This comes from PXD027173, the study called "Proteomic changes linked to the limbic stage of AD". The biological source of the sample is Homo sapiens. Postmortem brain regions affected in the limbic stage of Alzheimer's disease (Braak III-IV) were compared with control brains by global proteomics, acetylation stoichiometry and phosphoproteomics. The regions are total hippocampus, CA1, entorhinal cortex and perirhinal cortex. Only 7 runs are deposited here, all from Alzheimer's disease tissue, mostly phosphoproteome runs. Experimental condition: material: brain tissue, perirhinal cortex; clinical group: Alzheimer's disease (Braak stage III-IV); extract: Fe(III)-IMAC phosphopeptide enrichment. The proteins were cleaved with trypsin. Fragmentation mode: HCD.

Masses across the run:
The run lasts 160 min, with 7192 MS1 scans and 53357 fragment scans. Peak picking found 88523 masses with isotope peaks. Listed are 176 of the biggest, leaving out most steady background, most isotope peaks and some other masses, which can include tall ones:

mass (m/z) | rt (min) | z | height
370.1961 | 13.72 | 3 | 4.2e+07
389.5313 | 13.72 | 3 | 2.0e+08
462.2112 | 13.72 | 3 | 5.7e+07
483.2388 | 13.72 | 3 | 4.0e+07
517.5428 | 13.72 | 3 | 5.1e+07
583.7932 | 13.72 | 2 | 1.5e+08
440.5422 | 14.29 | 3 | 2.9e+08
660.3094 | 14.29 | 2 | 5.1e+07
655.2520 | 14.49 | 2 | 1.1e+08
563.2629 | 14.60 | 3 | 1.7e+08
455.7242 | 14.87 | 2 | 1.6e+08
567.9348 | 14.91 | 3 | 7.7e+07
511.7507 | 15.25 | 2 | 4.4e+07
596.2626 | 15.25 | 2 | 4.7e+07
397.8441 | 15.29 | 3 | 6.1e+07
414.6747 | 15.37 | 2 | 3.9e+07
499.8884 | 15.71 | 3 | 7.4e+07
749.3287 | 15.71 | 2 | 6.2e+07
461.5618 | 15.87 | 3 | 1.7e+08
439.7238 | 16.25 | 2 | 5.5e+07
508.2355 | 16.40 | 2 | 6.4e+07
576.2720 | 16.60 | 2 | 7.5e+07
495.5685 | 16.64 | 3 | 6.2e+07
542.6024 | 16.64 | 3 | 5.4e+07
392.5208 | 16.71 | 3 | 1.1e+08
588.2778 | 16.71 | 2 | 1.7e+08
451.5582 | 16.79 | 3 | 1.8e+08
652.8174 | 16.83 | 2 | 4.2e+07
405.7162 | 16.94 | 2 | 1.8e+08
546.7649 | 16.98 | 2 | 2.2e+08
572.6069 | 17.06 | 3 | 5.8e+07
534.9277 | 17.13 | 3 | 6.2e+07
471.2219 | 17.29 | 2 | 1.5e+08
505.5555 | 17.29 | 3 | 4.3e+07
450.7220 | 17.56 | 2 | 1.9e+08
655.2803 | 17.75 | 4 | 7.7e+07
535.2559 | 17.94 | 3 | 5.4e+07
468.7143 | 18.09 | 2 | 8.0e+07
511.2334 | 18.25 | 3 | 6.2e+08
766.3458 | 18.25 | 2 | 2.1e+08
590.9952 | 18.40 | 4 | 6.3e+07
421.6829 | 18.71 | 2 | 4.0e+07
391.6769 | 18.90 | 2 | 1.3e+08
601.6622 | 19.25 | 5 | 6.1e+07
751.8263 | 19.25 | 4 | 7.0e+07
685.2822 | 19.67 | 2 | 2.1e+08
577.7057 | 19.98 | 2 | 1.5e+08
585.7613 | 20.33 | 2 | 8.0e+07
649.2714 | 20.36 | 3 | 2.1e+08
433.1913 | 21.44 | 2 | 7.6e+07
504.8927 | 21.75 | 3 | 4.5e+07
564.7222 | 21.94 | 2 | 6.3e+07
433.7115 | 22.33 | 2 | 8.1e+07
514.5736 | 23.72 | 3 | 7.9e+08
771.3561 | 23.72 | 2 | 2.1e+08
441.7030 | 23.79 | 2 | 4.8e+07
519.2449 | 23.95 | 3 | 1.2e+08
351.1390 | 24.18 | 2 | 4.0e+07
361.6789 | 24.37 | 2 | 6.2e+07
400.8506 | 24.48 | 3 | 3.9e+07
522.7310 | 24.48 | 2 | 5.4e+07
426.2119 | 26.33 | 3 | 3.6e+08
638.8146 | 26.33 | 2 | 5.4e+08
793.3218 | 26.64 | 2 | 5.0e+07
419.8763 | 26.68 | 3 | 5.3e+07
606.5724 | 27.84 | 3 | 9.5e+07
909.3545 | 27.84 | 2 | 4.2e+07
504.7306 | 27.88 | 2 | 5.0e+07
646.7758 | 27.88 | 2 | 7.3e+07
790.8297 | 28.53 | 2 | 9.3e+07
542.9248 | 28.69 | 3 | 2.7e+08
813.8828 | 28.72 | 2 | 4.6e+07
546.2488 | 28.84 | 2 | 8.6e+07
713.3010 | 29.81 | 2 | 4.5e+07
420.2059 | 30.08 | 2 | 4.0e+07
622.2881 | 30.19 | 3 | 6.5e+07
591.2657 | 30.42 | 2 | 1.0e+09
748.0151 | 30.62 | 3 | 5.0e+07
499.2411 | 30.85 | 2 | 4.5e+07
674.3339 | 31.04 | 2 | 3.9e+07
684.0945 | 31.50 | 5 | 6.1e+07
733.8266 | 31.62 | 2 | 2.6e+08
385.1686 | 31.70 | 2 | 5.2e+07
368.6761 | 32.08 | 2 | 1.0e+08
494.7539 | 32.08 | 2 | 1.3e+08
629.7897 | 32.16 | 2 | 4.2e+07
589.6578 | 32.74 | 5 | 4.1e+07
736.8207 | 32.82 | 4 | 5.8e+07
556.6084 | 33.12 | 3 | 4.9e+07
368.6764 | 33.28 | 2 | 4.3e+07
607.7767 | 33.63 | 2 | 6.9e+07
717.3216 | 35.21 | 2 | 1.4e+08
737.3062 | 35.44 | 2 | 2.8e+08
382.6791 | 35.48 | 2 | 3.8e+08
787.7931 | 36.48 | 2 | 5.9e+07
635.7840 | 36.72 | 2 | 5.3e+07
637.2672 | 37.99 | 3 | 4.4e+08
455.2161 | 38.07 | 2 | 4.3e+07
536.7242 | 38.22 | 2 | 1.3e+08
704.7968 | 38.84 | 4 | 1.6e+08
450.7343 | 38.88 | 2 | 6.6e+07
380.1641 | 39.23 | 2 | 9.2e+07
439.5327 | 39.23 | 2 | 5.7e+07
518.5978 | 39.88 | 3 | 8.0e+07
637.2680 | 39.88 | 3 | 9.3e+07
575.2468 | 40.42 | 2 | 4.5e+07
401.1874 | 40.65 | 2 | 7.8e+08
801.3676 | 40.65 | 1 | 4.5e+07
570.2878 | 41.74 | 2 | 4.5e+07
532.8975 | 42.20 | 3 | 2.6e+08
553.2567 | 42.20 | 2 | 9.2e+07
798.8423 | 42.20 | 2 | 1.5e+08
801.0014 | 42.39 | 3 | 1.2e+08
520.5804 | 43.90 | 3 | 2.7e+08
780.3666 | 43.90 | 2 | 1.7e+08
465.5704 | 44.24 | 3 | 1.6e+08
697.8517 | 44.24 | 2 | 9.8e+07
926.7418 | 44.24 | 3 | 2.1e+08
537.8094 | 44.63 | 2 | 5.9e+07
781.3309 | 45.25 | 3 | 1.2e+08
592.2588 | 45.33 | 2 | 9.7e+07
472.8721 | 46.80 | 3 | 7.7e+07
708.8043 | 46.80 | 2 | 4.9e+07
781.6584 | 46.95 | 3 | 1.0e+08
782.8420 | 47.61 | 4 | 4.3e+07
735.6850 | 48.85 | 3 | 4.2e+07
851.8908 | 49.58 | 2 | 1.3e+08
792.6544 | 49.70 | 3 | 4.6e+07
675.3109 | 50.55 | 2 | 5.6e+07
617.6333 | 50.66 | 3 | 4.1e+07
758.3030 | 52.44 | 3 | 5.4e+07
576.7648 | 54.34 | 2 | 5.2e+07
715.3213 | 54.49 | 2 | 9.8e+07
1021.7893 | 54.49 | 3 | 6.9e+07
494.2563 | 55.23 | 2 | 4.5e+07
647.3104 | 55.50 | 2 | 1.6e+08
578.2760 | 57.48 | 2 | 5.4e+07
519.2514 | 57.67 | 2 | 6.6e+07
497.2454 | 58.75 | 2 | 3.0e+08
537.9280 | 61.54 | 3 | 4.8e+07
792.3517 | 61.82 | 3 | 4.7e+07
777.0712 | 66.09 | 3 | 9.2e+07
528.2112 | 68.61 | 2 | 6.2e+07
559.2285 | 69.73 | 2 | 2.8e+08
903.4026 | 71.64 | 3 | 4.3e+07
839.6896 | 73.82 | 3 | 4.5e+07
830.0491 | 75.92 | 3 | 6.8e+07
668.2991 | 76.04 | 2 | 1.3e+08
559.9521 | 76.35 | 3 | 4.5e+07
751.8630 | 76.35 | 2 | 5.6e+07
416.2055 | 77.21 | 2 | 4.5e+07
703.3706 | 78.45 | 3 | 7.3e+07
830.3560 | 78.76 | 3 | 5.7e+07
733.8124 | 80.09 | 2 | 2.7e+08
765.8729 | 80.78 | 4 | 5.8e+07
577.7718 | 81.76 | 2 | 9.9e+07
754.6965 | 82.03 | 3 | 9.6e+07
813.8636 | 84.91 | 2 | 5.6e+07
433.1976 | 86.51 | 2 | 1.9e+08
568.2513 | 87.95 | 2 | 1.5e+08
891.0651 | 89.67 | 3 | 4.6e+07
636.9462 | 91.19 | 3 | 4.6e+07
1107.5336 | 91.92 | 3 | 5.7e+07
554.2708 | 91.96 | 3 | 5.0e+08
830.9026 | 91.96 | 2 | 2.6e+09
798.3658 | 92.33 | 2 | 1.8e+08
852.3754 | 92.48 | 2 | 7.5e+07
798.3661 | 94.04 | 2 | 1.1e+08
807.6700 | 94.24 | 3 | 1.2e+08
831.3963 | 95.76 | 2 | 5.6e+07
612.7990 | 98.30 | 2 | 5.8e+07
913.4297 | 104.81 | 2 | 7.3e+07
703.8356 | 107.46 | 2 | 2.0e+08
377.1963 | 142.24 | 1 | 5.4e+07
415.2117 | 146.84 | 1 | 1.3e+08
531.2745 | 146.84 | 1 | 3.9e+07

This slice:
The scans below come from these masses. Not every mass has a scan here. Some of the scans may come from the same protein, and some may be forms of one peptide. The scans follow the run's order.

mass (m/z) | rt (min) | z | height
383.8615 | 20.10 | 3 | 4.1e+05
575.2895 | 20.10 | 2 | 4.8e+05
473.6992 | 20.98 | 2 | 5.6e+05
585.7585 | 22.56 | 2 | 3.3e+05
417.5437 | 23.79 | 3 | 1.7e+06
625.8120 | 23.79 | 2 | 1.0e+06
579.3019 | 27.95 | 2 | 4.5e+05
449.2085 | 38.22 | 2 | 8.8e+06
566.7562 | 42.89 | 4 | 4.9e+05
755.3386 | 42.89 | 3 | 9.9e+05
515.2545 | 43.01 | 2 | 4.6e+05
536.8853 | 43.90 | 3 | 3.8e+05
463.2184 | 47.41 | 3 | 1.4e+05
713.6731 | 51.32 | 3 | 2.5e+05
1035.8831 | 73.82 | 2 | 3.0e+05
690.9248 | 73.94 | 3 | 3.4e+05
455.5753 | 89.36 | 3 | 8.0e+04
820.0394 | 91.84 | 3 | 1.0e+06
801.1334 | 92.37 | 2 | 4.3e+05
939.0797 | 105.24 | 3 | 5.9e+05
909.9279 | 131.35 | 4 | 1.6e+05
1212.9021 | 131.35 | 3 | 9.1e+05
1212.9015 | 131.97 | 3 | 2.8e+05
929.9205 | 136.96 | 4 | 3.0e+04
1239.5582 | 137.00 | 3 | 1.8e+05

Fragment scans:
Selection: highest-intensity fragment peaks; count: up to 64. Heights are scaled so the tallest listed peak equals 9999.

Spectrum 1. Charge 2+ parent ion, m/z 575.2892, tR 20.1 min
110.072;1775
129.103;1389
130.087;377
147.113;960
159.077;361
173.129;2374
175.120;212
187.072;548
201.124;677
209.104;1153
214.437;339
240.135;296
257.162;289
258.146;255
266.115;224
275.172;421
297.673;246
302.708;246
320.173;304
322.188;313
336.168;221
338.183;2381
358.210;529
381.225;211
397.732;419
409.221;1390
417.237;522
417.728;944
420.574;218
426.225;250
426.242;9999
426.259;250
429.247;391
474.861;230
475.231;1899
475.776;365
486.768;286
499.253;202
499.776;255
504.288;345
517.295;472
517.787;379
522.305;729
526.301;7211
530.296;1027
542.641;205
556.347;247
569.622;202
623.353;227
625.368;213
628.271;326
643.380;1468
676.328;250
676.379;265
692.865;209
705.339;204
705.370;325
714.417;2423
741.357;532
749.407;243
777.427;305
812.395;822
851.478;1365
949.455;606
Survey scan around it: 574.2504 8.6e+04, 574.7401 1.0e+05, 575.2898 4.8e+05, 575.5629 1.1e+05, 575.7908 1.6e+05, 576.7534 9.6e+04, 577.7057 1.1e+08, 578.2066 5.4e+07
Fragment matches: y1 +K (147.113) | y2 +Q (275.172) | y5 +TAT(ph) (628.271) | y6 +I (741.357) | y7 +A (812.395) | y8 +H (949.455) | y8^2+ (475.231) | b2 +TV (201.124) | b3 +H (338.183) | b4 +A (409.221) | b5 +I (522.305) | b6 +T (623.353) | y1-18 (129.103) | y1-17 (130.087) | y2-18 (257.162) | y2-17 (258.146) | y3-98 (358.210) | y4-98 (429.247) | y5-98 (530.296) | y6-98 (643.380) | y7-98 (714.417) | y8-98 (851.478) | y8-98^2+ (426.242) | y9-98^2+ (475.776) | b3-18 (320.173) | b7-18 (676.379) | b8-98 (777.427) | a2 (173.129) | a4 (381.225) | prec-98^2+ (526.301) | int(HA) (209.104) | int(HAI) (322.188) | imm H (110.072)
Possible sequences:
- TVHAITAT(ph)QK: confident

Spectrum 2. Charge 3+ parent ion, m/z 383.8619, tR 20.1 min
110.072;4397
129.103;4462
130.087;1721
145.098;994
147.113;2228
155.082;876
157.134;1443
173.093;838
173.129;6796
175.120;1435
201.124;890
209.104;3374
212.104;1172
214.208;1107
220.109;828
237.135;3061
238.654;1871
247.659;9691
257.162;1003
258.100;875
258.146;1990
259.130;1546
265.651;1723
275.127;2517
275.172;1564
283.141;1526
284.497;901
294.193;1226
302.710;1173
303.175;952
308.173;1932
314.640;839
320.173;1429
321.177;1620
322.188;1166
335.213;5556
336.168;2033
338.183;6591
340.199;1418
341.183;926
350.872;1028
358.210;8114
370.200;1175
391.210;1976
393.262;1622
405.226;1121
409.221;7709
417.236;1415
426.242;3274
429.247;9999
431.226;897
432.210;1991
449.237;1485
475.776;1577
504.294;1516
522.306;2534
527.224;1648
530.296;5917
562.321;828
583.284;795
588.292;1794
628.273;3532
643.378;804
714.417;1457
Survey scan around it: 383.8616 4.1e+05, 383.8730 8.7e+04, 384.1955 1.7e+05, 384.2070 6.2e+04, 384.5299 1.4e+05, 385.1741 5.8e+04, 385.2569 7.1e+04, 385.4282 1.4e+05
The same neutral mass as scan 1, in a different charge state and at about the same time. Shared peaks include that scan's b2, b3, b4, b5, y1, y2 and y5.
Fragment matches: y1 +K (147.113) | y2 +Q (275.172) | y4 +AT(ph) (527.224) | y5 +T (628.273) | y5^2+ (314.640) | b2 +TV (201.124) | b3 +H (338.183) | b4 +A (409.221) | b5 +I (522.306) | y1-18 (129.103) | y1-17 (130.087) | y2-18 (257.162) | y2-17 (258.146) | y3-98 (358.210) | y4-98 (429.247) | y5-98 (530.296) | y5-98^2+ (265.651) | y6-98 (643.378) | y7-98 (714.417) | y8-98^2+ (426.242) | y9-98^2+ (475.776) | b3-18 (320.173) | b4-18 (391.210) | b5-18 (504.294) | b6-18^2+ (303.175) | a2 (173.129) | int(TA-28) (145.098) | int(TA-18) (155.082) | int(TA) (173.093) | int(HA) (209.104) | int(VH) (237.135) | int(VHA) (308.173) | int(HAI) (322.188) | imm H (110.072)
Possible sequences:
- TVHAITAT(ph)QK: confident

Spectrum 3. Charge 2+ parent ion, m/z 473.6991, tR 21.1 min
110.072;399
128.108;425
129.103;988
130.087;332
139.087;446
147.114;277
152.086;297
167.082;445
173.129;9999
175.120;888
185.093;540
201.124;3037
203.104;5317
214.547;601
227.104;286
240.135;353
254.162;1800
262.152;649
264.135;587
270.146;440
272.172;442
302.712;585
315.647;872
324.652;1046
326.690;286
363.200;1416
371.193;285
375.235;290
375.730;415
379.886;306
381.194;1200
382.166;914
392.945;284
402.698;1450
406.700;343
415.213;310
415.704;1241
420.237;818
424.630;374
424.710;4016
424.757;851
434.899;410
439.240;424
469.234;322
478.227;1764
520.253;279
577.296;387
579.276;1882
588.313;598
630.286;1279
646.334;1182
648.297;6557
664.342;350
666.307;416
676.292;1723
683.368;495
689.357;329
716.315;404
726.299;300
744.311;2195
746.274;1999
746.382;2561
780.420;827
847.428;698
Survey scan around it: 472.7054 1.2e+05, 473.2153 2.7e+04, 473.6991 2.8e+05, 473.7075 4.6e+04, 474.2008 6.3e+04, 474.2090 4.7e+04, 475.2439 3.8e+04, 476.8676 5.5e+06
Fragment matches: y1 +R (175.120) | y2 +S (262.152) | y3 +T (363.200) | y4 +D (478.227) | y5 +T (579.276) | y6 +S(ph) (746.274) | b2 +SL (201.124) | y6-98 (648.297) | y6-98^2+ (324.652) | y7-98^2+ (381.194) | b3-98 (270.146) | b4-98 (371.193) | a2 (173.129) | prec-98^2+ (424.710)
Possible sequences:
- SLS(ph)TDTSR: confident

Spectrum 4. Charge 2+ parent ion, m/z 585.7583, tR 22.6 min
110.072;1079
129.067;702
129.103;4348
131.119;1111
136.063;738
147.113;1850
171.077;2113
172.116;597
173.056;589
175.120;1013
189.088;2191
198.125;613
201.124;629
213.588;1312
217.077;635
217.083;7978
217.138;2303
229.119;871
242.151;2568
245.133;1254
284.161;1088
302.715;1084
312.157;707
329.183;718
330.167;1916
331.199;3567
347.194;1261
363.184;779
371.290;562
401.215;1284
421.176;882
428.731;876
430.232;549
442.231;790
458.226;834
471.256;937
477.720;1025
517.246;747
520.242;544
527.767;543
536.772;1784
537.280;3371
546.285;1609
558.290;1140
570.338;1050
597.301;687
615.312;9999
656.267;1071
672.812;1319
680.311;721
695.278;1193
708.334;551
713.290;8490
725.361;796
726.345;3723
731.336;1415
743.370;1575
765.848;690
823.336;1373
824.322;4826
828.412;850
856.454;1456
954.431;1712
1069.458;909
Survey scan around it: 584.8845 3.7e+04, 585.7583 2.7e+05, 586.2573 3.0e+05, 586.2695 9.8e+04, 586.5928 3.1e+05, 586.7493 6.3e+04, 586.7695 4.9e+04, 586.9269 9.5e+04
Fragment matches: y1 +K (147.113) | y3 +PS (331.199) | y6 +SAS(ph) (656.267) | y7 +G (713.290) | y8^2+ +Q (421.176) | y9 +L (954.431) | y9^2+ (477.720) | y10 +D (1069.458) | b2 +TD (217.083) | b3 +L (330.167) | b4 +Q (458.226) | y1-18 (129.103) | y5-98 (471.256) | y6-98 (558.290) | y7-98 (615.312) | y7-18 (695.278) | y8-98 (743.370) | y8-18 (823.336) | y8-17 (824.322) | y9-98 (856.454) | y9-98^2+ (428.731) | b3-18 (312.157) | a2 (189.088) | a4 (430.232) | prec-98^2+ (536.772) | int(DL-28) (201.124) | int(DL) (229.119) | int(LQ) (242.151)
Possible sequences:
- TDLQGSAS(ph)PSK: probable

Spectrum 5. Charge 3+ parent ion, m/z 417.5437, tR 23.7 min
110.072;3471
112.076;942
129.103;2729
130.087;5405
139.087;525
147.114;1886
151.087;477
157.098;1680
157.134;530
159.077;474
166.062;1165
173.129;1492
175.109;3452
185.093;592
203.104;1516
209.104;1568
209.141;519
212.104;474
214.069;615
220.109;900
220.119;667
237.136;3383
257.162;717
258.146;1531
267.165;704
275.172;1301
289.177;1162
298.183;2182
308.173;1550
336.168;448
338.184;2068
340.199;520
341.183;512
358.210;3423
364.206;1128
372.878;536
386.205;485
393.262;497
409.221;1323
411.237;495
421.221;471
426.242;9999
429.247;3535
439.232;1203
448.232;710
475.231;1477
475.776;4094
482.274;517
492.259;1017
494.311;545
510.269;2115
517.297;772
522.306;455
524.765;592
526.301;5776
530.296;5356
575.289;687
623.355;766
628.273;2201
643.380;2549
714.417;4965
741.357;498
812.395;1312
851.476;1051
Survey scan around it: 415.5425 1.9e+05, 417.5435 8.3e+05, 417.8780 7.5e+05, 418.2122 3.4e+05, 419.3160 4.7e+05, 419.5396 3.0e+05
Relative to scan 2, this peptide measures about 101.05 Da heavier. Recurring here: scan 2's y1, y2 and y5. Shifted by that mass: that scan's b3 to 439.232 (b4 here), b4 to 510.269 (b5 here), b5 to 623.355 (b6 here).
Fragment matches: y1 +K (147.114) | y2 +Q (275.172) | y5 +TAT(ph) (628.273) | y6 +I (741.357) | y7 +A (812.395) | y8^2+ +H (475.231) | y9^2+ +V (524.765) | y10^2+ +T (575.289) | b2 +TT (203.104) | b4 +VH (439.232) | b4^2+ (220.119) | b5 +A (510.269) | b6 +I (623.355) | y1-18 (129.103) | y1-17 (130.087) | y2-18 (257.162) | y2-17 (258.146) | y3-98 (358.210) | y4-98 (429.247) | y5-98 (530.296) | y6-98 (643.380) | y7-98 (714.417) | y8-98 (851.476) | y8-98^2+ (426.242) | y9-98^2+ (475.776) | y10-98^2+ (526.301) | b2-18 (185.093) | b4-18 (421.221) | b5-18 (492.259) | a2 (175.109) | a4 (411.237) | a5 (482.274) | int(HA) (209.104) | int(VH-28) (209.141) | int(VH) (237.136) | int(VHA) (308.173) | int(TVH) (338.184) | int(TVHA) (409.221) | imm H (110.072)
Possible sequences:
- TTVHAITAT(ph)QK: confident

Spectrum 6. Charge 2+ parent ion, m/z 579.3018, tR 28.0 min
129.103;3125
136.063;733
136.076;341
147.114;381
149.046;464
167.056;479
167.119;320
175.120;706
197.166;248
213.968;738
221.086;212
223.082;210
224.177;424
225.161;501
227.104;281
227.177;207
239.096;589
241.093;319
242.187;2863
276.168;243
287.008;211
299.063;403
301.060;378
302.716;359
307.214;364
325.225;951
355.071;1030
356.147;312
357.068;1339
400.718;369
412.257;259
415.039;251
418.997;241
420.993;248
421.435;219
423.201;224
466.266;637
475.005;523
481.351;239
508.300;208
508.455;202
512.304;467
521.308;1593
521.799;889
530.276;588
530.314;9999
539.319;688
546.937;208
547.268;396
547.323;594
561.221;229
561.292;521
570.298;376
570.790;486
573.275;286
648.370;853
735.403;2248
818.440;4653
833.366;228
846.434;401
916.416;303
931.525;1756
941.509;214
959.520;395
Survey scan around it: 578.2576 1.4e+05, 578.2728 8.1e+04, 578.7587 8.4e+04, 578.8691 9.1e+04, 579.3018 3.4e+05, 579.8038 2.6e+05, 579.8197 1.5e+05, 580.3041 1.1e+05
Fragment matches: y1 +R (175.120) | y2 +T (276.168) | y5 +SAI (547.323) | y6 +T (648.370) | y7 +S (735.403) | y8 +T(ph) (916.416) | b2 +KL (242.187) | b3 +T(ph) (423.201) | y8-98 (818.440) | y9-98 (931.525) | y9-98^2+ (466.266) | b2-18 (224.177) | b2-17 (225.161) | b3-98 (325.225) | b4-98 (412.257) | prec-98^2+ (530.314) | prec-18^2+ (570.298) | prec-17^2+ (570.790)
Possible sequences:
- KLT(ph)STSAITR: confident

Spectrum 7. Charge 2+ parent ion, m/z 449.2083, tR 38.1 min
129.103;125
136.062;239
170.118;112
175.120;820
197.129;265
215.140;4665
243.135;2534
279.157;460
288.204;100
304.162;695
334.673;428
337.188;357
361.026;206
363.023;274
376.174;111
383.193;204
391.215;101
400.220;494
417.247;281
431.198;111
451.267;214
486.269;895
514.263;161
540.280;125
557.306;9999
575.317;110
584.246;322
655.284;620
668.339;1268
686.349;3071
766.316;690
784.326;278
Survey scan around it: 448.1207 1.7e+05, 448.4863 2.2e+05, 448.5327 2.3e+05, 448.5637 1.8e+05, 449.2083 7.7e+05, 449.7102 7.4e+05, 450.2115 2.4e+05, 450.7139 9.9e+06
Fragment matches: y1 +R (175.120) | y2 +E (304.162) | y3 +I (417.247) | y4 +S(ph) (584.246) | y5 +A (655.284) | y6 +E (784.326) | b2 +LE (243.135) | y4-98 (486.269) | y5-98 (557.306) | y5-98^2+ (279.157) | y6-98 (686.349) | y6-18 (766.316) | b4-98 (383.193) | a2 (215.140) | prec-98^2+ (400.220)
Possible sequences:
- LEAS(ph)IER: probable
- IEAS(ph)LER: unlikely
I/L variants: identical fragment masses.

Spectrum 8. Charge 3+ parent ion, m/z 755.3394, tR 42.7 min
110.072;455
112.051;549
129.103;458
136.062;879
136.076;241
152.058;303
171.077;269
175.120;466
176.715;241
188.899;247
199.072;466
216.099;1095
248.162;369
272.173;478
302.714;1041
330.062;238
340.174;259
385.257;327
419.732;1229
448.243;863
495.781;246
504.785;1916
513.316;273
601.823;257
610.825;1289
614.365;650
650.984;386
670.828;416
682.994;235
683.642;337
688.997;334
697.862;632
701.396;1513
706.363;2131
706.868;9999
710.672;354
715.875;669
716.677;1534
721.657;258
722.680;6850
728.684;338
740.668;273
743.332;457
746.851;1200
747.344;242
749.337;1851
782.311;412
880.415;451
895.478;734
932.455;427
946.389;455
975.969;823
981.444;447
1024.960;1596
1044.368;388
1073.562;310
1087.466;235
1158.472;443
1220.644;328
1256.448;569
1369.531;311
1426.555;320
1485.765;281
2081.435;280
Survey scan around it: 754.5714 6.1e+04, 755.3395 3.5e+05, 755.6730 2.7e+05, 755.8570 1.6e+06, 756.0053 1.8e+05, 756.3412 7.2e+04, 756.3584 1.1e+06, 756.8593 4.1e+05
Fragment matches: y1 +R (175.120) | y2 +P (272.173) | y3 +I (385.257) | y4 +Q (513.316) | y5 +T (614.365) | y6 +S (701.396) | y7^2+ +H (419.732) | y8 +G (895.478) | y8^2+ (448.243) | y9^2+ +L (504.785) | y11 +PD (1220.644) | y11^2+ (610.825) | y15^2+ (880.415) | y17^2+ +SD (981.444) | y18^2+ +S (1024.960) | y18^3+ (683.642) | y19^3+ +N (721.657) | b2 +TN (216.099) | b9 (1044.368) | b11 +PD (1256.448) | b12 +L (1369.531) | b13 +G (1426.555) | b14^2+ +H (782.311) | y9-18^2+ (495.781) | y11-18^2+ (601.823) | y17-98^2+ (932.455) | y18-98^2+ (975.969) | b2-17 (199.072) | b9-98 (946.389) | b11-98 (1158.472) | prec-98^3+ (722.680) | prec-18^3+ (749.337) | imm H (110.072)
Possible sequences:
- TNSSDSERS(ph)PDLGHSTQIPR: likely
- TNSSDS(ph)ERSPDLGHSTQIPR: unlikely
The doubt is over which residue is modified.

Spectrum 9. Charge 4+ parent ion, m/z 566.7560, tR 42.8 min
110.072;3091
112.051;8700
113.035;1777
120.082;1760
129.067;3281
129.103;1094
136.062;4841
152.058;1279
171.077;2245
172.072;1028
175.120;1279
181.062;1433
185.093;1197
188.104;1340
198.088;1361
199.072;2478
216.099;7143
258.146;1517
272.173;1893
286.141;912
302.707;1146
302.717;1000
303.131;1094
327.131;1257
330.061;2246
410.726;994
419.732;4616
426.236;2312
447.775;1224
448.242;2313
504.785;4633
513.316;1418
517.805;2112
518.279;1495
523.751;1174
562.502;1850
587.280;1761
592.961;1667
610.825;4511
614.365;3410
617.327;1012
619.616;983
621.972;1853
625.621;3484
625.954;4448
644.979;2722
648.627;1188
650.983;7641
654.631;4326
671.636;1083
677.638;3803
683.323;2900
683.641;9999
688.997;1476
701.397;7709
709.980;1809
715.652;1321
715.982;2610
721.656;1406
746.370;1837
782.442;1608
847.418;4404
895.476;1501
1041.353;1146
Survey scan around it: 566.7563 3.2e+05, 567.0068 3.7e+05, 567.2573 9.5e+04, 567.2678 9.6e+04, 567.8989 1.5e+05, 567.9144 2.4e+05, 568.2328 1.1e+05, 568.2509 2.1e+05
Fragment matches: y1 +R (175.120) | y2 +P (272.173) | y4 +QI (513.316) | y5 +T (614.365) | y6 +S (701.397) | y7^2+ +H (419.732) | y8 +G (895.476) | y8^2+ (448.242) | y9^2+ +L (504.785) | y11^2+ +PD (610.825) | y15^3+ (587.280) | y16^3+ +D (625.621) | y17^3+ +S (654.631) | y18^3+ +S (683.641) | y19^3+ +N (721.656) | b2 +TN (216.099) | b3 +S (303.131) | y7-18^2+ (410.726) | b2-18 (198.088) | b2-17 (199.072) | a2 (188.104) | prec-17^4+ (562.502) | int(DLG) (286.141) | imm H (110.072) | y16^3+ isotope (625.954)
Possible sequences:
- TNSSDSERS(ph)PDLGHSTQIPR: possible
- TNSS(ph)DSERSPDLGHSTQIPR: unlikely
- TNSSDS(ph)ERSPDLGHSTQIPR: unlikely
The doubt is over which residue is modified.

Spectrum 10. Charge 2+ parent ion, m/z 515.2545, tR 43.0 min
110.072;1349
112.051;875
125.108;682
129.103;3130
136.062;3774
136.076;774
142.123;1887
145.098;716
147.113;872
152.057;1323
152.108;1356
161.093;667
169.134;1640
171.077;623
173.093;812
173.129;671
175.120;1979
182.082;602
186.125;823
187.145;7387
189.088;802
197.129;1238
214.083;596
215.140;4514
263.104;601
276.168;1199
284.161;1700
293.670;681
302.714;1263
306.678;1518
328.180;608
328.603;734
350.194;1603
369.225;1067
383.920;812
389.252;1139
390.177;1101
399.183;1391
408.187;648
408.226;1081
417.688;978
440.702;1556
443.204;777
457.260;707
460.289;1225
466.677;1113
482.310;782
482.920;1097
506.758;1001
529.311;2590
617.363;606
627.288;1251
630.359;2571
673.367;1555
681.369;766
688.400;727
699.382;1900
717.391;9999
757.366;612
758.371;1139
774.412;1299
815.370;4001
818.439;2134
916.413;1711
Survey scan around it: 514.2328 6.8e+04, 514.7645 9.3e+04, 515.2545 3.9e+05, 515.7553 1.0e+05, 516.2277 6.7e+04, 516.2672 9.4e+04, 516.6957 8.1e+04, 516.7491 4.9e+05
Compared with scan 6, the neutral mass is about 128.09 Da lighter. The peaks in common include that scan's y1, y2 and y8.
Fragment matches: y1 +R (175.120) | y2 +T (276.168) | y3 +I (389.252) | y4 +A (460.289) | y5 +S(ph) (627.288) | y7 +ST (815.370) | y7^2+ (408.187) | y8 +T (916.413) | b2 +LT (215.140) | y5-98 (529.311) | y6-98 (630.359) | y7-98 (717.391) | y7-18^2+ (399.183) | y8-98 (818.439) | b2-18 (197.129) | b3-18 (284.161) | a2 (187.145) | int(TS-28) (161.093) | int(TS-18) (171.077) | int(TS) (189.088)
Possible sequences:
- LTSTS(ph)AITR: confident

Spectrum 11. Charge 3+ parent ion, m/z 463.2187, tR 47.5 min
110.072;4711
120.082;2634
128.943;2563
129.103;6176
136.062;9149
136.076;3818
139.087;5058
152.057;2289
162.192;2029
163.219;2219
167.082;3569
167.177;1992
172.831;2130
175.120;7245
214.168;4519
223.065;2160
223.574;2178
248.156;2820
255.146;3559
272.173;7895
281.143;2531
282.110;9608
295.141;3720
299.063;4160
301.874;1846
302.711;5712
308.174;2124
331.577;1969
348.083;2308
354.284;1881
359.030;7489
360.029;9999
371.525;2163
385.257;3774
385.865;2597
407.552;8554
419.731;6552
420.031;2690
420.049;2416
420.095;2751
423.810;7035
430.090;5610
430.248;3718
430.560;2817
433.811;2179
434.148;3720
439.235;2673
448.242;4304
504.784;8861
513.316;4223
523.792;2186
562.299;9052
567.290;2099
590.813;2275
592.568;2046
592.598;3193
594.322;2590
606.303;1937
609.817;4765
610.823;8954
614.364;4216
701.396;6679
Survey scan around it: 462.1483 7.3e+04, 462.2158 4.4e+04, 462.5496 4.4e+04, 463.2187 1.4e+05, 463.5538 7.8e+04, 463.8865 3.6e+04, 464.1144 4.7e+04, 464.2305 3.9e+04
Fragment matches: y1 +R (175.120) | y2 +P (272.173) | y3 +I (385.257) | y4 +Q (513.316) | y5 +T (614.364) | y6 +S (701.396) | y7^2+ +H (419.731) | y8^2+ +G (448.242) | y9^2+ +L (504.784) | y10^2+ +D (562.299) | y11^2+ +P (610.823) | y11^3+ (407.552) | y2-17 (255.146) | y8-18^2+ (439.235) | b2-98 (167.082) | b3-98 (282.110) | b6-98^2+ (295.141) | prec-98^3+ (430.560) | int(LGH) (308.174) | imm H (110.072)
Possible sequences:
- S(ph)PDLGHSTQIPR: confident

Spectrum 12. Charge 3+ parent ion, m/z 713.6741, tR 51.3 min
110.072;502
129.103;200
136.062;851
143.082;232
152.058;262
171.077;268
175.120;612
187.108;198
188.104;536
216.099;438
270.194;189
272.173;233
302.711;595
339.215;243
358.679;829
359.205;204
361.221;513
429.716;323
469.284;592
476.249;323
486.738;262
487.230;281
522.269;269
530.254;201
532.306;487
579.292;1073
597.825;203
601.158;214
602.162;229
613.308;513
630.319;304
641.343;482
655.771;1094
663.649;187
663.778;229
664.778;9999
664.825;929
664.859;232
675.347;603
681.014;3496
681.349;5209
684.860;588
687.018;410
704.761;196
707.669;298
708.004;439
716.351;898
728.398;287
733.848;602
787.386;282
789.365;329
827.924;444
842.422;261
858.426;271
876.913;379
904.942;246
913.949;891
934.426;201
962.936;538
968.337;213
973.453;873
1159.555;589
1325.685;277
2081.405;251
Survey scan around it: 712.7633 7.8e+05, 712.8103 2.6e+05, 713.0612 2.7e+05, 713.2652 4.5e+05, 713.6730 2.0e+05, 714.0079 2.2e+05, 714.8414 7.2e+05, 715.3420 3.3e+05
Fragment matches: y1 +R (175.120) | y2 +P (272.173) | y3 +S (359.205) | y4 +Y (522.269) | y5 +G (579.292) | y6 +H (716.351) | y6^2+ (358.679) | y7 +A (787.386) | y8 +A (858.426) | y8^2+ (429.716) | y9 +D (973.453) | y9^2+ (487.230) | y11 +SV (1159.555) | b2 +RI (270.194) | b17^2+ (934.426) | b3-98 (339.215) | b13-98 (1325.685) | prec-98^3+ (681.014) | prec-18^3+ (707.669) | prec-17^3+ (708.004) | imm H (110.072) | prec-98^3+ isotope (681.349)
Possible sequences:
- RIS(ph)QTSQVSVDAAHGYSPR: likely
- RISQTS(ph)QVSVDAAHGYSPR: unlikely
- RISQT(ph)SQVSVDAAHGYSPR: unlikely
The doubt is over which residue is modified.

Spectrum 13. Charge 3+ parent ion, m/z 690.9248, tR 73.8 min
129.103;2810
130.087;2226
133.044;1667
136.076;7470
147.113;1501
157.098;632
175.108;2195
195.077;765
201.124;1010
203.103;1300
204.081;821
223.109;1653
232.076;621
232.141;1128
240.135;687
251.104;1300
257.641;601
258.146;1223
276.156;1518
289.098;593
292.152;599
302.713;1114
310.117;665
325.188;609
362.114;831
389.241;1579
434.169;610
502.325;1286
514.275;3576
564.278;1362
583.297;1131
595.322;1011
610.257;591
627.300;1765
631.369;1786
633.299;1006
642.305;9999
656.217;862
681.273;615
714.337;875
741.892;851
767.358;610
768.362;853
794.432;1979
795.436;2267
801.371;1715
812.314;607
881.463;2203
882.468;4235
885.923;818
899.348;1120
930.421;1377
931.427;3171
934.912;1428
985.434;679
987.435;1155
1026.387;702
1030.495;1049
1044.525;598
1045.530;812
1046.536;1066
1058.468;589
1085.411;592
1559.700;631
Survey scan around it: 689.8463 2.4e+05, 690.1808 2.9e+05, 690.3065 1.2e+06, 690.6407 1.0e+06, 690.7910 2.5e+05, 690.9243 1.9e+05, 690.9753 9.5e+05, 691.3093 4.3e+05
Fragment matches: y2 +GR (232.141) | y5 +PGQ (514.275) | y5^2+ (257.641) | y6 +S(ph) (681.273) | y7 +M (812.314) | y8 +S (899.348) | y10 +GE (1085.411) | b3 +SNC(cam) (362.114) | b5 +YM (656.217) | y6-98 (583.297) | y6-98^2+ (292.152) | y7-98 (714.337) | y8-98 (801.371) | y10-98 (987.435) | y11-98 (1058.468) | int(C(cam)AG) (289.098) | imm C(cam) (133.044) | imm Y (136.076)
Possible sequences:
- SNC(cam)YMVC(cam)AGESMS(ph)PGQGR: confident

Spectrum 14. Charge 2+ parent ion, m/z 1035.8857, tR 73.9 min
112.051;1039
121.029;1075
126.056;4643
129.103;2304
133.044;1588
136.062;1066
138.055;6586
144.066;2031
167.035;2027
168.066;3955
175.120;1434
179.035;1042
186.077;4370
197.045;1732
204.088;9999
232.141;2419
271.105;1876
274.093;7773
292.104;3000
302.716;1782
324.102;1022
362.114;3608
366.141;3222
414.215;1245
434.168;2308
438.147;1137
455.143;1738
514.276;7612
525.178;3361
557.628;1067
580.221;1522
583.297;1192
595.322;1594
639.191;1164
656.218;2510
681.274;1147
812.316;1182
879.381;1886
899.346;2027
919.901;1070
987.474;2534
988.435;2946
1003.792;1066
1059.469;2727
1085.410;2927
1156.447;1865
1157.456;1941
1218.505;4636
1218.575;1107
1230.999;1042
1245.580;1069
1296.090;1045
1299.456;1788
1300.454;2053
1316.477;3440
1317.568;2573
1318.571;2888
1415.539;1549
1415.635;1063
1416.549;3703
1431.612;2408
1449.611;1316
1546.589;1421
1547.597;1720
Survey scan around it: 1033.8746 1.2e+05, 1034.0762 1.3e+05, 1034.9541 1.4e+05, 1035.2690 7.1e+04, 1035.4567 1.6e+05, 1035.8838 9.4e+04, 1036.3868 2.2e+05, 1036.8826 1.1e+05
The same neutral mass as scan 13, in a different charge state and at about the same time. Recurring here: scan 13's b3, b5, y2, y5, y6, y7, y8 and y10.
Fragment matches: y1 +R (175.120) | y2 +G (232.141) | y5 +PGQ (514.276) | y6 +S(ph) (681.274) | y7 +M (812.316) | y8 +S (899.346) | y10 +GE (1085.410) | y11 +A (1156.447) | y12 +C(cam) (1316.477) | y13 +V (1415.539) | y14 +M (1546.589) | b3 +SNC(cam) (362.114) | b4 +Y (525.178) | b5 +M (656.218) | y6-98 (583.297) | y12-98 (1218.505) | y12-17 (1299.456) | y13-98 (1317.568) | b5-17 (639.191) | int(NC(cam)Y) (438.147) | int(C(cam)YM) (455.143) | imm C(cam) (133.044) | y11 isotope (1157.456) | y12-17 isotope (1300.454) | y13-98 isotope (1318.571) | y14 isotope (1547.597)
Possible sequences:
- SNC(cam)YMVC(cam)AGESMS(ph)PGQGR: confident

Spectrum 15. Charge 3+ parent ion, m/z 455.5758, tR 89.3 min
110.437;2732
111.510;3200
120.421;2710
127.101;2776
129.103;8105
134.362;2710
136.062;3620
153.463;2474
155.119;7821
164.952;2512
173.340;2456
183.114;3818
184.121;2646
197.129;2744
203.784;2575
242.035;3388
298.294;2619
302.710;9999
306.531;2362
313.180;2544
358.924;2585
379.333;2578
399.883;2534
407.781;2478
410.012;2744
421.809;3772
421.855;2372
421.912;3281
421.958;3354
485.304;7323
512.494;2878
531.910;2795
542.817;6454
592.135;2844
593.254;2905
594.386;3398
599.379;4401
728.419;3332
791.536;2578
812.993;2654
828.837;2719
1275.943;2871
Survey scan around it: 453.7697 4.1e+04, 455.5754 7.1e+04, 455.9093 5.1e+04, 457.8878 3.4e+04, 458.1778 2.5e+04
Fragment matches: y5 (599.379) | y6 +E (728.419) | y8^2+ +IK (485.304) | y9^2+ +D (542.817) | y1-18 (129.103) | b2-98 (183.114)
Possible sequences:
- S(ph)LDIKEPEILK: probable

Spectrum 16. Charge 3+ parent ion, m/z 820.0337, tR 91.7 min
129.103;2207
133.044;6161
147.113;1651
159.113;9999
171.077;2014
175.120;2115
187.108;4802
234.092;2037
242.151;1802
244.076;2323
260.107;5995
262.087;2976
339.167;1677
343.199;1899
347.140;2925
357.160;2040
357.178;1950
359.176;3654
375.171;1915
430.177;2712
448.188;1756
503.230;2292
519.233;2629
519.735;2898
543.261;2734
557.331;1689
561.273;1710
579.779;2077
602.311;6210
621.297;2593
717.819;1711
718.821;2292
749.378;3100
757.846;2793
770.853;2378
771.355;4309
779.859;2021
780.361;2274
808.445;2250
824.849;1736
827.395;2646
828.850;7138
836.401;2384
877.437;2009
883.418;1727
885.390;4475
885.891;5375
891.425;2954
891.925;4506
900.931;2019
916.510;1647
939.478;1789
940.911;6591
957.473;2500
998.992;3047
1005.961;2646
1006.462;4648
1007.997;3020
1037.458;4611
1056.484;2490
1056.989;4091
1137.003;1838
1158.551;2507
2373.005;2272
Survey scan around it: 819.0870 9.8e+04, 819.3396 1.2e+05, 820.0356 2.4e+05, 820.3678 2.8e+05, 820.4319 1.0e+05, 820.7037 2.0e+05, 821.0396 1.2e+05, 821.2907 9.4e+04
Fragment matches: y1 +R (175.120) | y5 (602.311) | y6 +F (749.378) | y7 +Q (877.437) | y10 +GSH (1158.551) | y10^2+ (579.779) | y14^2+ (828.850) | y15^2+ +I (885.390) | y17^2+ +LQ (1005.961) | y18^2+ +T (1056.484) | b2 +SV (187.108) | b3 +C(cam) (347.140) | b4 +T (448.188) | b5 +L (561.273) | y11-98^2+ (621.297) | y14-98^2+ (779.859) | y15-98^2+ (836.401) | y16-17^2+ (940.911) | b4-18 (430.177) | b5-18 (543.261) | a2 (159.113) | int(TLQ) (343.199) | int(C(cam)TL-18) (357.160) | int(C(cam)TL) (375.171) | int(C(cam)TLQ) (503.230) | imm C(cam) (133.044) | y14-98^2+ isotope (780.361) | y15^2+ isotope (885.891) | y17^2+ isotope (1006.462) | y18^2+ isotope (1056.989)
Possible sequences:
- SVC(cam)TLQITDTT(ph)GSHQFPAMQR: likely
- SVC(cam)TLQIT(ph)DTTGSHQFPAMQR: unlikely
- SVC(cam)TLQITDT(ph)TGSHQFPAMQR: unlikely
The doubt is over which residue is modified.

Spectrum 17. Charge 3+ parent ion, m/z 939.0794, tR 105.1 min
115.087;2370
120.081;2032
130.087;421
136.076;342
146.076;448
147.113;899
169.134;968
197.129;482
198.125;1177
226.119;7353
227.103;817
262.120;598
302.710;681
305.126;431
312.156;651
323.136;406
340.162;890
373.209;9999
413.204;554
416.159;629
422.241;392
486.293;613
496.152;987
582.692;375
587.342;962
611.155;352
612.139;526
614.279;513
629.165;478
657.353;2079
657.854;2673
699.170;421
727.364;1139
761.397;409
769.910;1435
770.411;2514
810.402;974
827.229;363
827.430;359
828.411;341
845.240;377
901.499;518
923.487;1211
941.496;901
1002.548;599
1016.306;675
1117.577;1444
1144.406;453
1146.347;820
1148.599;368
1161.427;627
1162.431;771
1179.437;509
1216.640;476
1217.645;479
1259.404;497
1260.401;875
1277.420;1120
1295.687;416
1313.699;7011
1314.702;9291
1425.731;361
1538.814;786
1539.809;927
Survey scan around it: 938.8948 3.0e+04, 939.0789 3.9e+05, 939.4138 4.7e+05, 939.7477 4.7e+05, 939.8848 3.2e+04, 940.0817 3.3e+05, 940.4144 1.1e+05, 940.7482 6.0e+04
Fragment matches: y1 +K (147.113) | y3 +PE (373.209) | y4 +I (486.293) | y5 +T (587.342) | y8 +SNI (901.499) | y9 +T (1002.548) | y10 +D (1117.577) | y11 +V (1216.640) | y12 +P (1313.699) | y12^2+ (657.353) | y14 +PQ (1538.814) | y14^2+ (769.910) | b5 (629.165) | b7 +SE (845.240) | b9 +GN (1016.306) | b11 +FN (1277.420) | y1-17 (130.087) | y12-18 (1295.687) | y14-17^2+ (761.397) | b4-98 (416.159) | b5-18 (611.155) | b5-17 (612.139) | b6-17 (699.170) | b7-18 (827.229) | b10-17 (1146.347) | b11-98 (1179.437) | b11-18 (1259.404) | b11-17 (1260.401) | int(PV-28) (169.134) | int(PV) (197.129) | int(PQ-28) (198.125) | int(PQ) (226.119) | int(PE) (227.103) | int(NF) (262.120) | int(PVD) (312.156) | int(NPQ) (340.162) | int(PVDT) (413.204) | int(PQPV) (422.241) | int(PVDTSN) (614.279) | imm F (120.081) | y12^2+ isotope (657.854) | y14^2+ isotope (770.411) | y11 isotope (1217.645) | y12 isotope (1314.702) | y14 isotope (1539.809)
Possible sequences:
- QS(ph)SMDSEGNFNPQPVDTSNITIPEK: possible
- QSS(ph)MDSEGNFNPQPVDTSNITIPEK: possible
The doubt is over which residue is modified.

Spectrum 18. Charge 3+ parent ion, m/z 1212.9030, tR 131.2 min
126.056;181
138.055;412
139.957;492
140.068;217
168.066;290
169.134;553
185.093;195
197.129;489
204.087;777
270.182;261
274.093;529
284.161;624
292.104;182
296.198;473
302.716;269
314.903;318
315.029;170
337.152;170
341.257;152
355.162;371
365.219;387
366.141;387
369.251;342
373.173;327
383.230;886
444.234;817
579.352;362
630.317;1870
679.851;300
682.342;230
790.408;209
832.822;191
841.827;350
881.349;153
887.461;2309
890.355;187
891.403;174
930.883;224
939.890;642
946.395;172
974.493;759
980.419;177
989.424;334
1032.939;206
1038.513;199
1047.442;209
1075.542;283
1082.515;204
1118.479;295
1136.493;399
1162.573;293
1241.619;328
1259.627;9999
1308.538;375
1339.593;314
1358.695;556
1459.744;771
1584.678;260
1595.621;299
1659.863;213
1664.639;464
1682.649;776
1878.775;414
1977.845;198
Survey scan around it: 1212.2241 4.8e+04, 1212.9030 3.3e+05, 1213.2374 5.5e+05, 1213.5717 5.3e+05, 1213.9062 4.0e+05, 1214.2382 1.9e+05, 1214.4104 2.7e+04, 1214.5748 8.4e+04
Fragment matches: y8 (790.408) | y9 +P (887.461) | y9^2+ (444.234) | y10 +S (974.493) | y11 +T (1075.542) | y12 +S (1162.573) | y13 +P (1259.627) | y13^2+ (630.317) | y14 +V (1358.695) | y14^2+ (679.851) | y15 +T (1459.744) | y17 +SL (1659.863) | b3 +VGL (270.182) | b4 +V (369.251) | b11 (1136.493) | b13 +GD (1308.538) | b16 +GDD (1595.621) | b17 +S (1682.649) | b19 +PV (1878.775) | b20 +V (1977.845) | y13-18 (1241.619) | b7-98 (682.342) | b9-18 (946.395) | b10-18 (1047.442) | b11-98 (1038.513) | b11-18 (1118.479) | b17-98 (1584.678) | b17-18 (1664.639) | a4 (341.257) | int(PV-28) (169.134) | int(PS) (185.093) | int(PV) (197.129) | int(SPV) (284.161) | int(PVV) (296.198) | int(PSTS) (373.173) | int(SPVV) (383.230)
Possible sequences:
- VGLVEDS(ph)PSTAGDGDDSPVVSLTVPSTSPPSSSGLSR: probable
- VGLVEDSPS(ph)TAGDGDDSPVVSLTVPSTSPPSSSGLSR: unlikely
The doubt is over which residue is modified.

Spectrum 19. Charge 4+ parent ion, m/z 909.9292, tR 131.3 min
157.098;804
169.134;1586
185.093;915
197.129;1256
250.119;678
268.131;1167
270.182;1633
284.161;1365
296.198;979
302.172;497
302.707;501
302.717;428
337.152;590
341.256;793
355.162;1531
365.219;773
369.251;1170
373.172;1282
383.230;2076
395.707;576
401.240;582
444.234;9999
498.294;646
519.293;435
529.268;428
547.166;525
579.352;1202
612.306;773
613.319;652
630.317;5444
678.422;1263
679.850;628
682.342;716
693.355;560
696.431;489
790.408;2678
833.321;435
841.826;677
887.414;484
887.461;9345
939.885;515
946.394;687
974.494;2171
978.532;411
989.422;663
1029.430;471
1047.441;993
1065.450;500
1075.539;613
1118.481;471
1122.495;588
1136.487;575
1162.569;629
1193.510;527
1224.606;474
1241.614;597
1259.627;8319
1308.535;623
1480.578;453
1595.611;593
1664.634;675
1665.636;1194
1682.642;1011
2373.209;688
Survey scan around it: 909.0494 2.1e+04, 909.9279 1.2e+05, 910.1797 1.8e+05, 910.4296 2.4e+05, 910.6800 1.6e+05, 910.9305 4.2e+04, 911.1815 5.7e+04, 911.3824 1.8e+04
The same neutral mass as scan 18, at another charge and at about the same time. Shared peaks include scan 18's y9, y9^2+, y10, y11, y12, y13, y13^2+ and y14^2+.
Fragment matches: y5 (519.293) | y7 +SS (693.355) | y8 +P (790.408) | y8^2+ (395.707) | y9 +P (887.461) | y9^2+ (444.234) | y10 +S (974.494) | y11 +T (1075.539) | y12 +S (1162.569) | y13 +P (1259.627) | y13^2+ (630.317) | y14^2+ +V (679.850) | b2 +VG (157.098) | b3 +L (270.182) | b4 +V (369.251) | b5 +E (498.294) | b6 +D (613.319) | b10 (1065.450) | b11 +A (1136.487) | b12 +G (1193.510) | b13 +D (1308.535) | b15 +GD (1480.578) | b16 +D (1595.611) | b17 +S (1682.642) | y11-18^2+ (529.268) | y13-18 (1241.614) | b7-98 (682.342) | b9-18 (946.394) | b10-18 (1047.441) | b11-18 (1118.481) | b17-18 (1664.634) | a4 (341.256) | int(PV-28) (169.134) | int(PS) (185.093) | int(PV) (197.129) | int(SPV) (284.161) | int(PVV) (296.198) | int(SLT) (302.172) | int(PSTS) (373.172) | int(SPVV) (383.230) | int(VSLT) (401.240) | b17-18 isotope (1665.636)
Possible sequences:
- VGLVEDS(ph)PSTAGDGDDSPVVSLTVPSTSPPSSSGLSR: probable
- VGLVEDSPS(ph)TAGDGDDSPVVSLTVPSTSPPSSSGLSR: unlikely
The doubt is over which residue is modified.

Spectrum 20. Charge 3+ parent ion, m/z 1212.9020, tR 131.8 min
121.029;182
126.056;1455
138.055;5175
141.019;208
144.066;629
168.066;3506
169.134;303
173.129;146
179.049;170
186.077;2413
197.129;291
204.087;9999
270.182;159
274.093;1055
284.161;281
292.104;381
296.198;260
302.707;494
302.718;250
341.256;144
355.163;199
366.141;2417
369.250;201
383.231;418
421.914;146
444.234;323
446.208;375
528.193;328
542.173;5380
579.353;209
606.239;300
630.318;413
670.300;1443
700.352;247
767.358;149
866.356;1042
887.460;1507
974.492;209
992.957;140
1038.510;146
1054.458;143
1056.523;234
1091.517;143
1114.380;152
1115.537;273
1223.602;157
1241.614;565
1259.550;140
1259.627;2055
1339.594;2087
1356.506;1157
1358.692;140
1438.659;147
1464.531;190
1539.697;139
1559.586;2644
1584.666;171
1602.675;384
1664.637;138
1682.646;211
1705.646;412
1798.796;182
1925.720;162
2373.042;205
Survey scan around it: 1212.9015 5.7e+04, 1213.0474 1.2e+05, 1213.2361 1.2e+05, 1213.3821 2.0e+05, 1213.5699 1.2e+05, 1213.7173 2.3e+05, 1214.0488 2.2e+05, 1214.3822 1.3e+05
Fragment matches: y9 (887.460) | y9^2+ (444.234) | y10 +S (974.492) | y13 +PS(ph)T (1339.594) | y13^2+ (670.300) | y14 +V (1438.659) | y15 +T (1539.697) | b3 +VGL (270.182) | b4 +V (369.250) | b7 +EDS (700.352) | b11 (1056.523) | b17 (1602.675) | b19 +PV (1798.796) | y13-98 (1241.614) | b11-18 (1038.510) | b17-18 (1584.666) | a4 (341.256)
Possible sequences:
- VGLVEDSPSTAGDGDDSPVVSLTVPS(ph)TSPPSSSGLSR: possible
- VGLVEDSPSTAGDGDDSPVVSLT(ph)VPSTSPPSSSGLSR: unlikely
- VGLVEDSPSTAGDGDDSPVVSLTVPSTS(ph)PPSSSGLSR: unlikely
The doubt is over which residue is modified.

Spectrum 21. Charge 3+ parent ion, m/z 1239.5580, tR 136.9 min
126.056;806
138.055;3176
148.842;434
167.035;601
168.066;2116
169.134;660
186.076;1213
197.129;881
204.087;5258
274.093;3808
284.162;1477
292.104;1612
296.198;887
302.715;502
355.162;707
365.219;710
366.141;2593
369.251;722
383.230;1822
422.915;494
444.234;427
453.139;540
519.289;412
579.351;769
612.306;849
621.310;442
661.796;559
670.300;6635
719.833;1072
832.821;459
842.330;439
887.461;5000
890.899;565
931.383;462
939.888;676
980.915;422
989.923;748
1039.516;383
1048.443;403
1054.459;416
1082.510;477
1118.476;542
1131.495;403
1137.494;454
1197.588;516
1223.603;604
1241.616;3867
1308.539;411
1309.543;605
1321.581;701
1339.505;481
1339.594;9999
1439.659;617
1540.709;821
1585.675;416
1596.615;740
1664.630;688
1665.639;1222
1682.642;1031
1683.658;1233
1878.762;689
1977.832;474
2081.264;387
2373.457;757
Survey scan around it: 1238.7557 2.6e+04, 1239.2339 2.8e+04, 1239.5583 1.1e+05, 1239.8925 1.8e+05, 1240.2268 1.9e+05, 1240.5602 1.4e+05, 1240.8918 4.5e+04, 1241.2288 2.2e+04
Against scan 19, this peptide measures about 79.96 Da heavier. Shared peaks include scan 19's b4, b13, b17, y5, y9 and y9^2+. Moved by the same mass, divided by the ion's charge: that scan's y10 to 1054.459, y13 to 1339.594, y13^2+ to 670.300, y14^2+ to 719.833.
Fragment matches: y5 (519.289) | y9 (887.461) | y9^2+ (444.234) | y10 +S(ph) (1054.459) | y13 +PST (1339.594) | y13^2+ (670.300) | y14^2+ +V (719.833) | b4 (369.251) | b13 (1308.539) | b17 (1682.642) | b19 +PV (1878.762) | b20 +V (1977.832) | y11-18 (1137.494) | y13-98 (1241.616) | y13-18 (1321.581) | y13-98^2+ (621.310) | b11-18 (1118.476) | b17-18 (1664.630) | int(PV-28) (169.134) | int(PV) (197.129) | int(SPV) (284.162) | int(PVV) (296.198) | int(SPVV) (383.230) | int(S(ph)PST) (453.139) | b13 isotope (1309.543) | b17-18 isotope (1665.639) | b17 isotope (1683.658)
Possible sequences:
- VGLVEDS(ph)PSTAGDGDDSPVVSLTVPSTS(ph)PPSSSGLSR: likely
- VGLVEDSPS(ph)TAGDGDDSPVVSLTVPSTS(ph)PPSSSGLSR: unlikely
The doubt is over which residue is modified.

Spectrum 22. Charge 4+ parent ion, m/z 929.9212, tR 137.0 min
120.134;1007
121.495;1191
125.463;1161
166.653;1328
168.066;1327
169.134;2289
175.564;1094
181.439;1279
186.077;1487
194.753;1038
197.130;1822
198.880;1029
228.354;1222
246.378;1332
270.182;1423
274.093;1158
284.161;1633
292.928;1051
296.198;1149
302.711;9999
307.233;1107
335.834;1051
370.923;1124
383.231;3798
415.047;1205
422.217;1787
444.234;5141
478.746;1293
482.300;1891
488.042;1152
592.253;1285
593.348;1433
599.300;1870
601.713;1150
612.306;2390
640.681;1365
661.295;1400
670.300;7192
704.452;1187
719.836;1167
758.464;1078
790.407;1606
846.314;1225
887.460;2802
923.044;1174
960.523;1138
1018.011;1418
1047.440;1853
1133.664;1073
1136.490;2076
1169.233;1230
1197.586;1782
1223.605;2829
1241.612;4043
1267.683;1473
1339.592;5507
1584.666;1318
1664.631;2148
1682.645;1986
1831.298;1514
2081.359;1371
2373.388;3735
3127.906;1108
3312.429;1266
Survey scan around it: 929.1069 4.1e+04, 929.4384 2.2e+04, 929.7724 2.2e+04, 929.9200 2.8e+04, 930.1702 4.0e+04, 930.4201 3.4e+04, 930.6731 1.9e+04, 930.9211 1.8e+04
Relative to scan 19, the neutral mass is about 79.97 Da heavier. The peaks in common include that scan's b3, b11, b17, y8, y9 and y9^2+. Moved by the same mass, divided by the ion's charge: scan 19's y13 to 1339.592, y13^2+ to 670.300, y14^2+ to 719.836.
Fragment matches: y8 (790.407) | y9 +P (887.460) | y9^2+ (444.234) | y13 (1339.592) | y13^2+ (670.300) | y14^2+ +V (719.836) | y20^2+ (1018.011) | b3 +VGL (270.182) | b11 (1136.490) | b17 (1682.645) | y10-98^2+ (478.746) | y13-98 (1241.612) | y13-18^2+ (661.295) | b10-18 (1047.440) | b17-98 (1584.666) | b17-18 (1664.631) | int(SPV) (284.161) | int(PVV) (296.198) | int(SPVV) (383.231)
Possible sequences:
- VGLVEDS(ph)PSTAGDGDDSPVVSLTVPSTS(ph)PPSSSGLSR: possible

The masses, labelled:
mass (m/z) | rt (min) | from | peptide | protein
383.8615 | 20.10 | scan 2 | TVHAITAT(ph)QK | GAPDH
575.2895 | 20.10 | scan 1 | TVHAITAT(ph)QK | GAPDH
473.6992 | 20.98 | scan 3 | SLS(ph)TDTSR | TEX2
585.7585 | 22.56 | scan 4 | TDLQGSAS(ph)PSK | PACS1
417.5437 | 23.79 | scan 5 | TTVHAITAT(ph)QK | GAPDH
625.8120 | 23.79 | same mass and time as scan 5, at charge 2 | TTVHAITAT(ph)QK | GAPDH
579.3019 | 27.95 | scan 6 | KLT(ph)STSAITR | PACS1
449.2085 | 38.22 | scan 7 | LEAS(ph)IER | GNG12 (or a close relative)
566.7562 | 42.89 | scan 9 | TNSSDSERS(ph)PDLGHSTQIPR (site uncertain) | PACS1
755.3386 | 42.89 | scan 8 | TNSSDSERS(ph)PDLGHSTQIPR (site uncertain) | PACS1
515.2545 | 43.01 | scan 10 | LTSTS(ph)AITR | PACS1
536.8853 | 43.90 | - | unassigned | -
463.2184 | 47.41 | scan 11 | S(ph)PDLGHSTQIPR | PACS1
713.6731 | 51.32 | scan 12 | RIS(ph)QTSQVSVDAAHGYSPR (site uncertain) | RYR2
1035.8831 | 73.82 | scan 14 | SNC(cam)YMVC(cam)AGESMS(ph)PGQGR | RYR2
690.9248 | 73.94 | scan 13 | SNC(cam)YMVC(cam)AGESMS(ph)PGQGR | RYR2
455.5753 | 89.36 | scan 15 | S(ph)LDIKEPEILK | TEX2
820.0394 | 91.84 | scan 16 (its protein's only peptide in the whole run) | SVC(cam)TLQITDTT(ph)GSHQFPAMQR (site uncertain) | DIRAS1 (rests on one peptide)
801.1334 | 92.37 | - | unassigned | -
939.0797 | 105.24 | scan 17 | QS(ph)SMDSEGNFNPQPVDTSNITIPEK (site uncertain) | RYR2
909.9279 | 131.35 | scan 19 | VGLVEDS(ph)PSTAGDGDDSPVVSLTVPSTSPPSSSGLSR (site uncertain) | PACS1
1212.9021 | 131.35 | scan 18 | VGLVEDS(ph)PSTAGDGDDSPVVSLTVPSTSPPSSSGLSR (site uncertain) | PACS1
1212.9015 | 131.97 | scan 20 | VGLVEDSPSTAGDGDDSPVVSLTVPS(ph)TSPPSSSGLSR (site uncertain) | PACS1
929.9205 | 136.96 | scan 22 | VGLVEDS(ph)PSTAGDGDDSPVVSLTVPSTS(ph)PPSSSGLSR (uncertain) | PACS1, if the peptide is right
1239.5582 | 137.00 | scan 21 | VGLVEDS(ph)PSTAGDGDDSPVVSLTVPSTS(ph)PPSSSGLSR (site uncertain) | PACS1

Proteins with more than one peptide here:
- Scans 1, 2 and 5: 2 peptides of Glyceraldehyde-3-phosphate dehydrogenase (GAPDH, P04406). These scans cover residues 176-186 of its 335 residues.
- Scans 3 and 15: 2 peptides of Testis-expressed protein 2 (TEX2, Q8IWB9). These scans cover residues 220-227 and 538-548 of its 1127 residues.
- Scans 4, 6, 8, 9, 10, 11, 18, 19, 20 and 21: 6 peptides of Phosphofurin acidic cluster sorting protein 1 (PACS1, Q6VY07). These scans cover residues 317-326, 488-498, 526-545 and 754-790 of its 963 residues. Scan 22 may belong here too.
- Scans 12, 13, 14 and 17: 3 peptides of Ryanodine receptor 2 (RYR2, Q92736). These scans cover residues 1483-1500, 2692-2716 and 2806-2824 of its 4967 residues.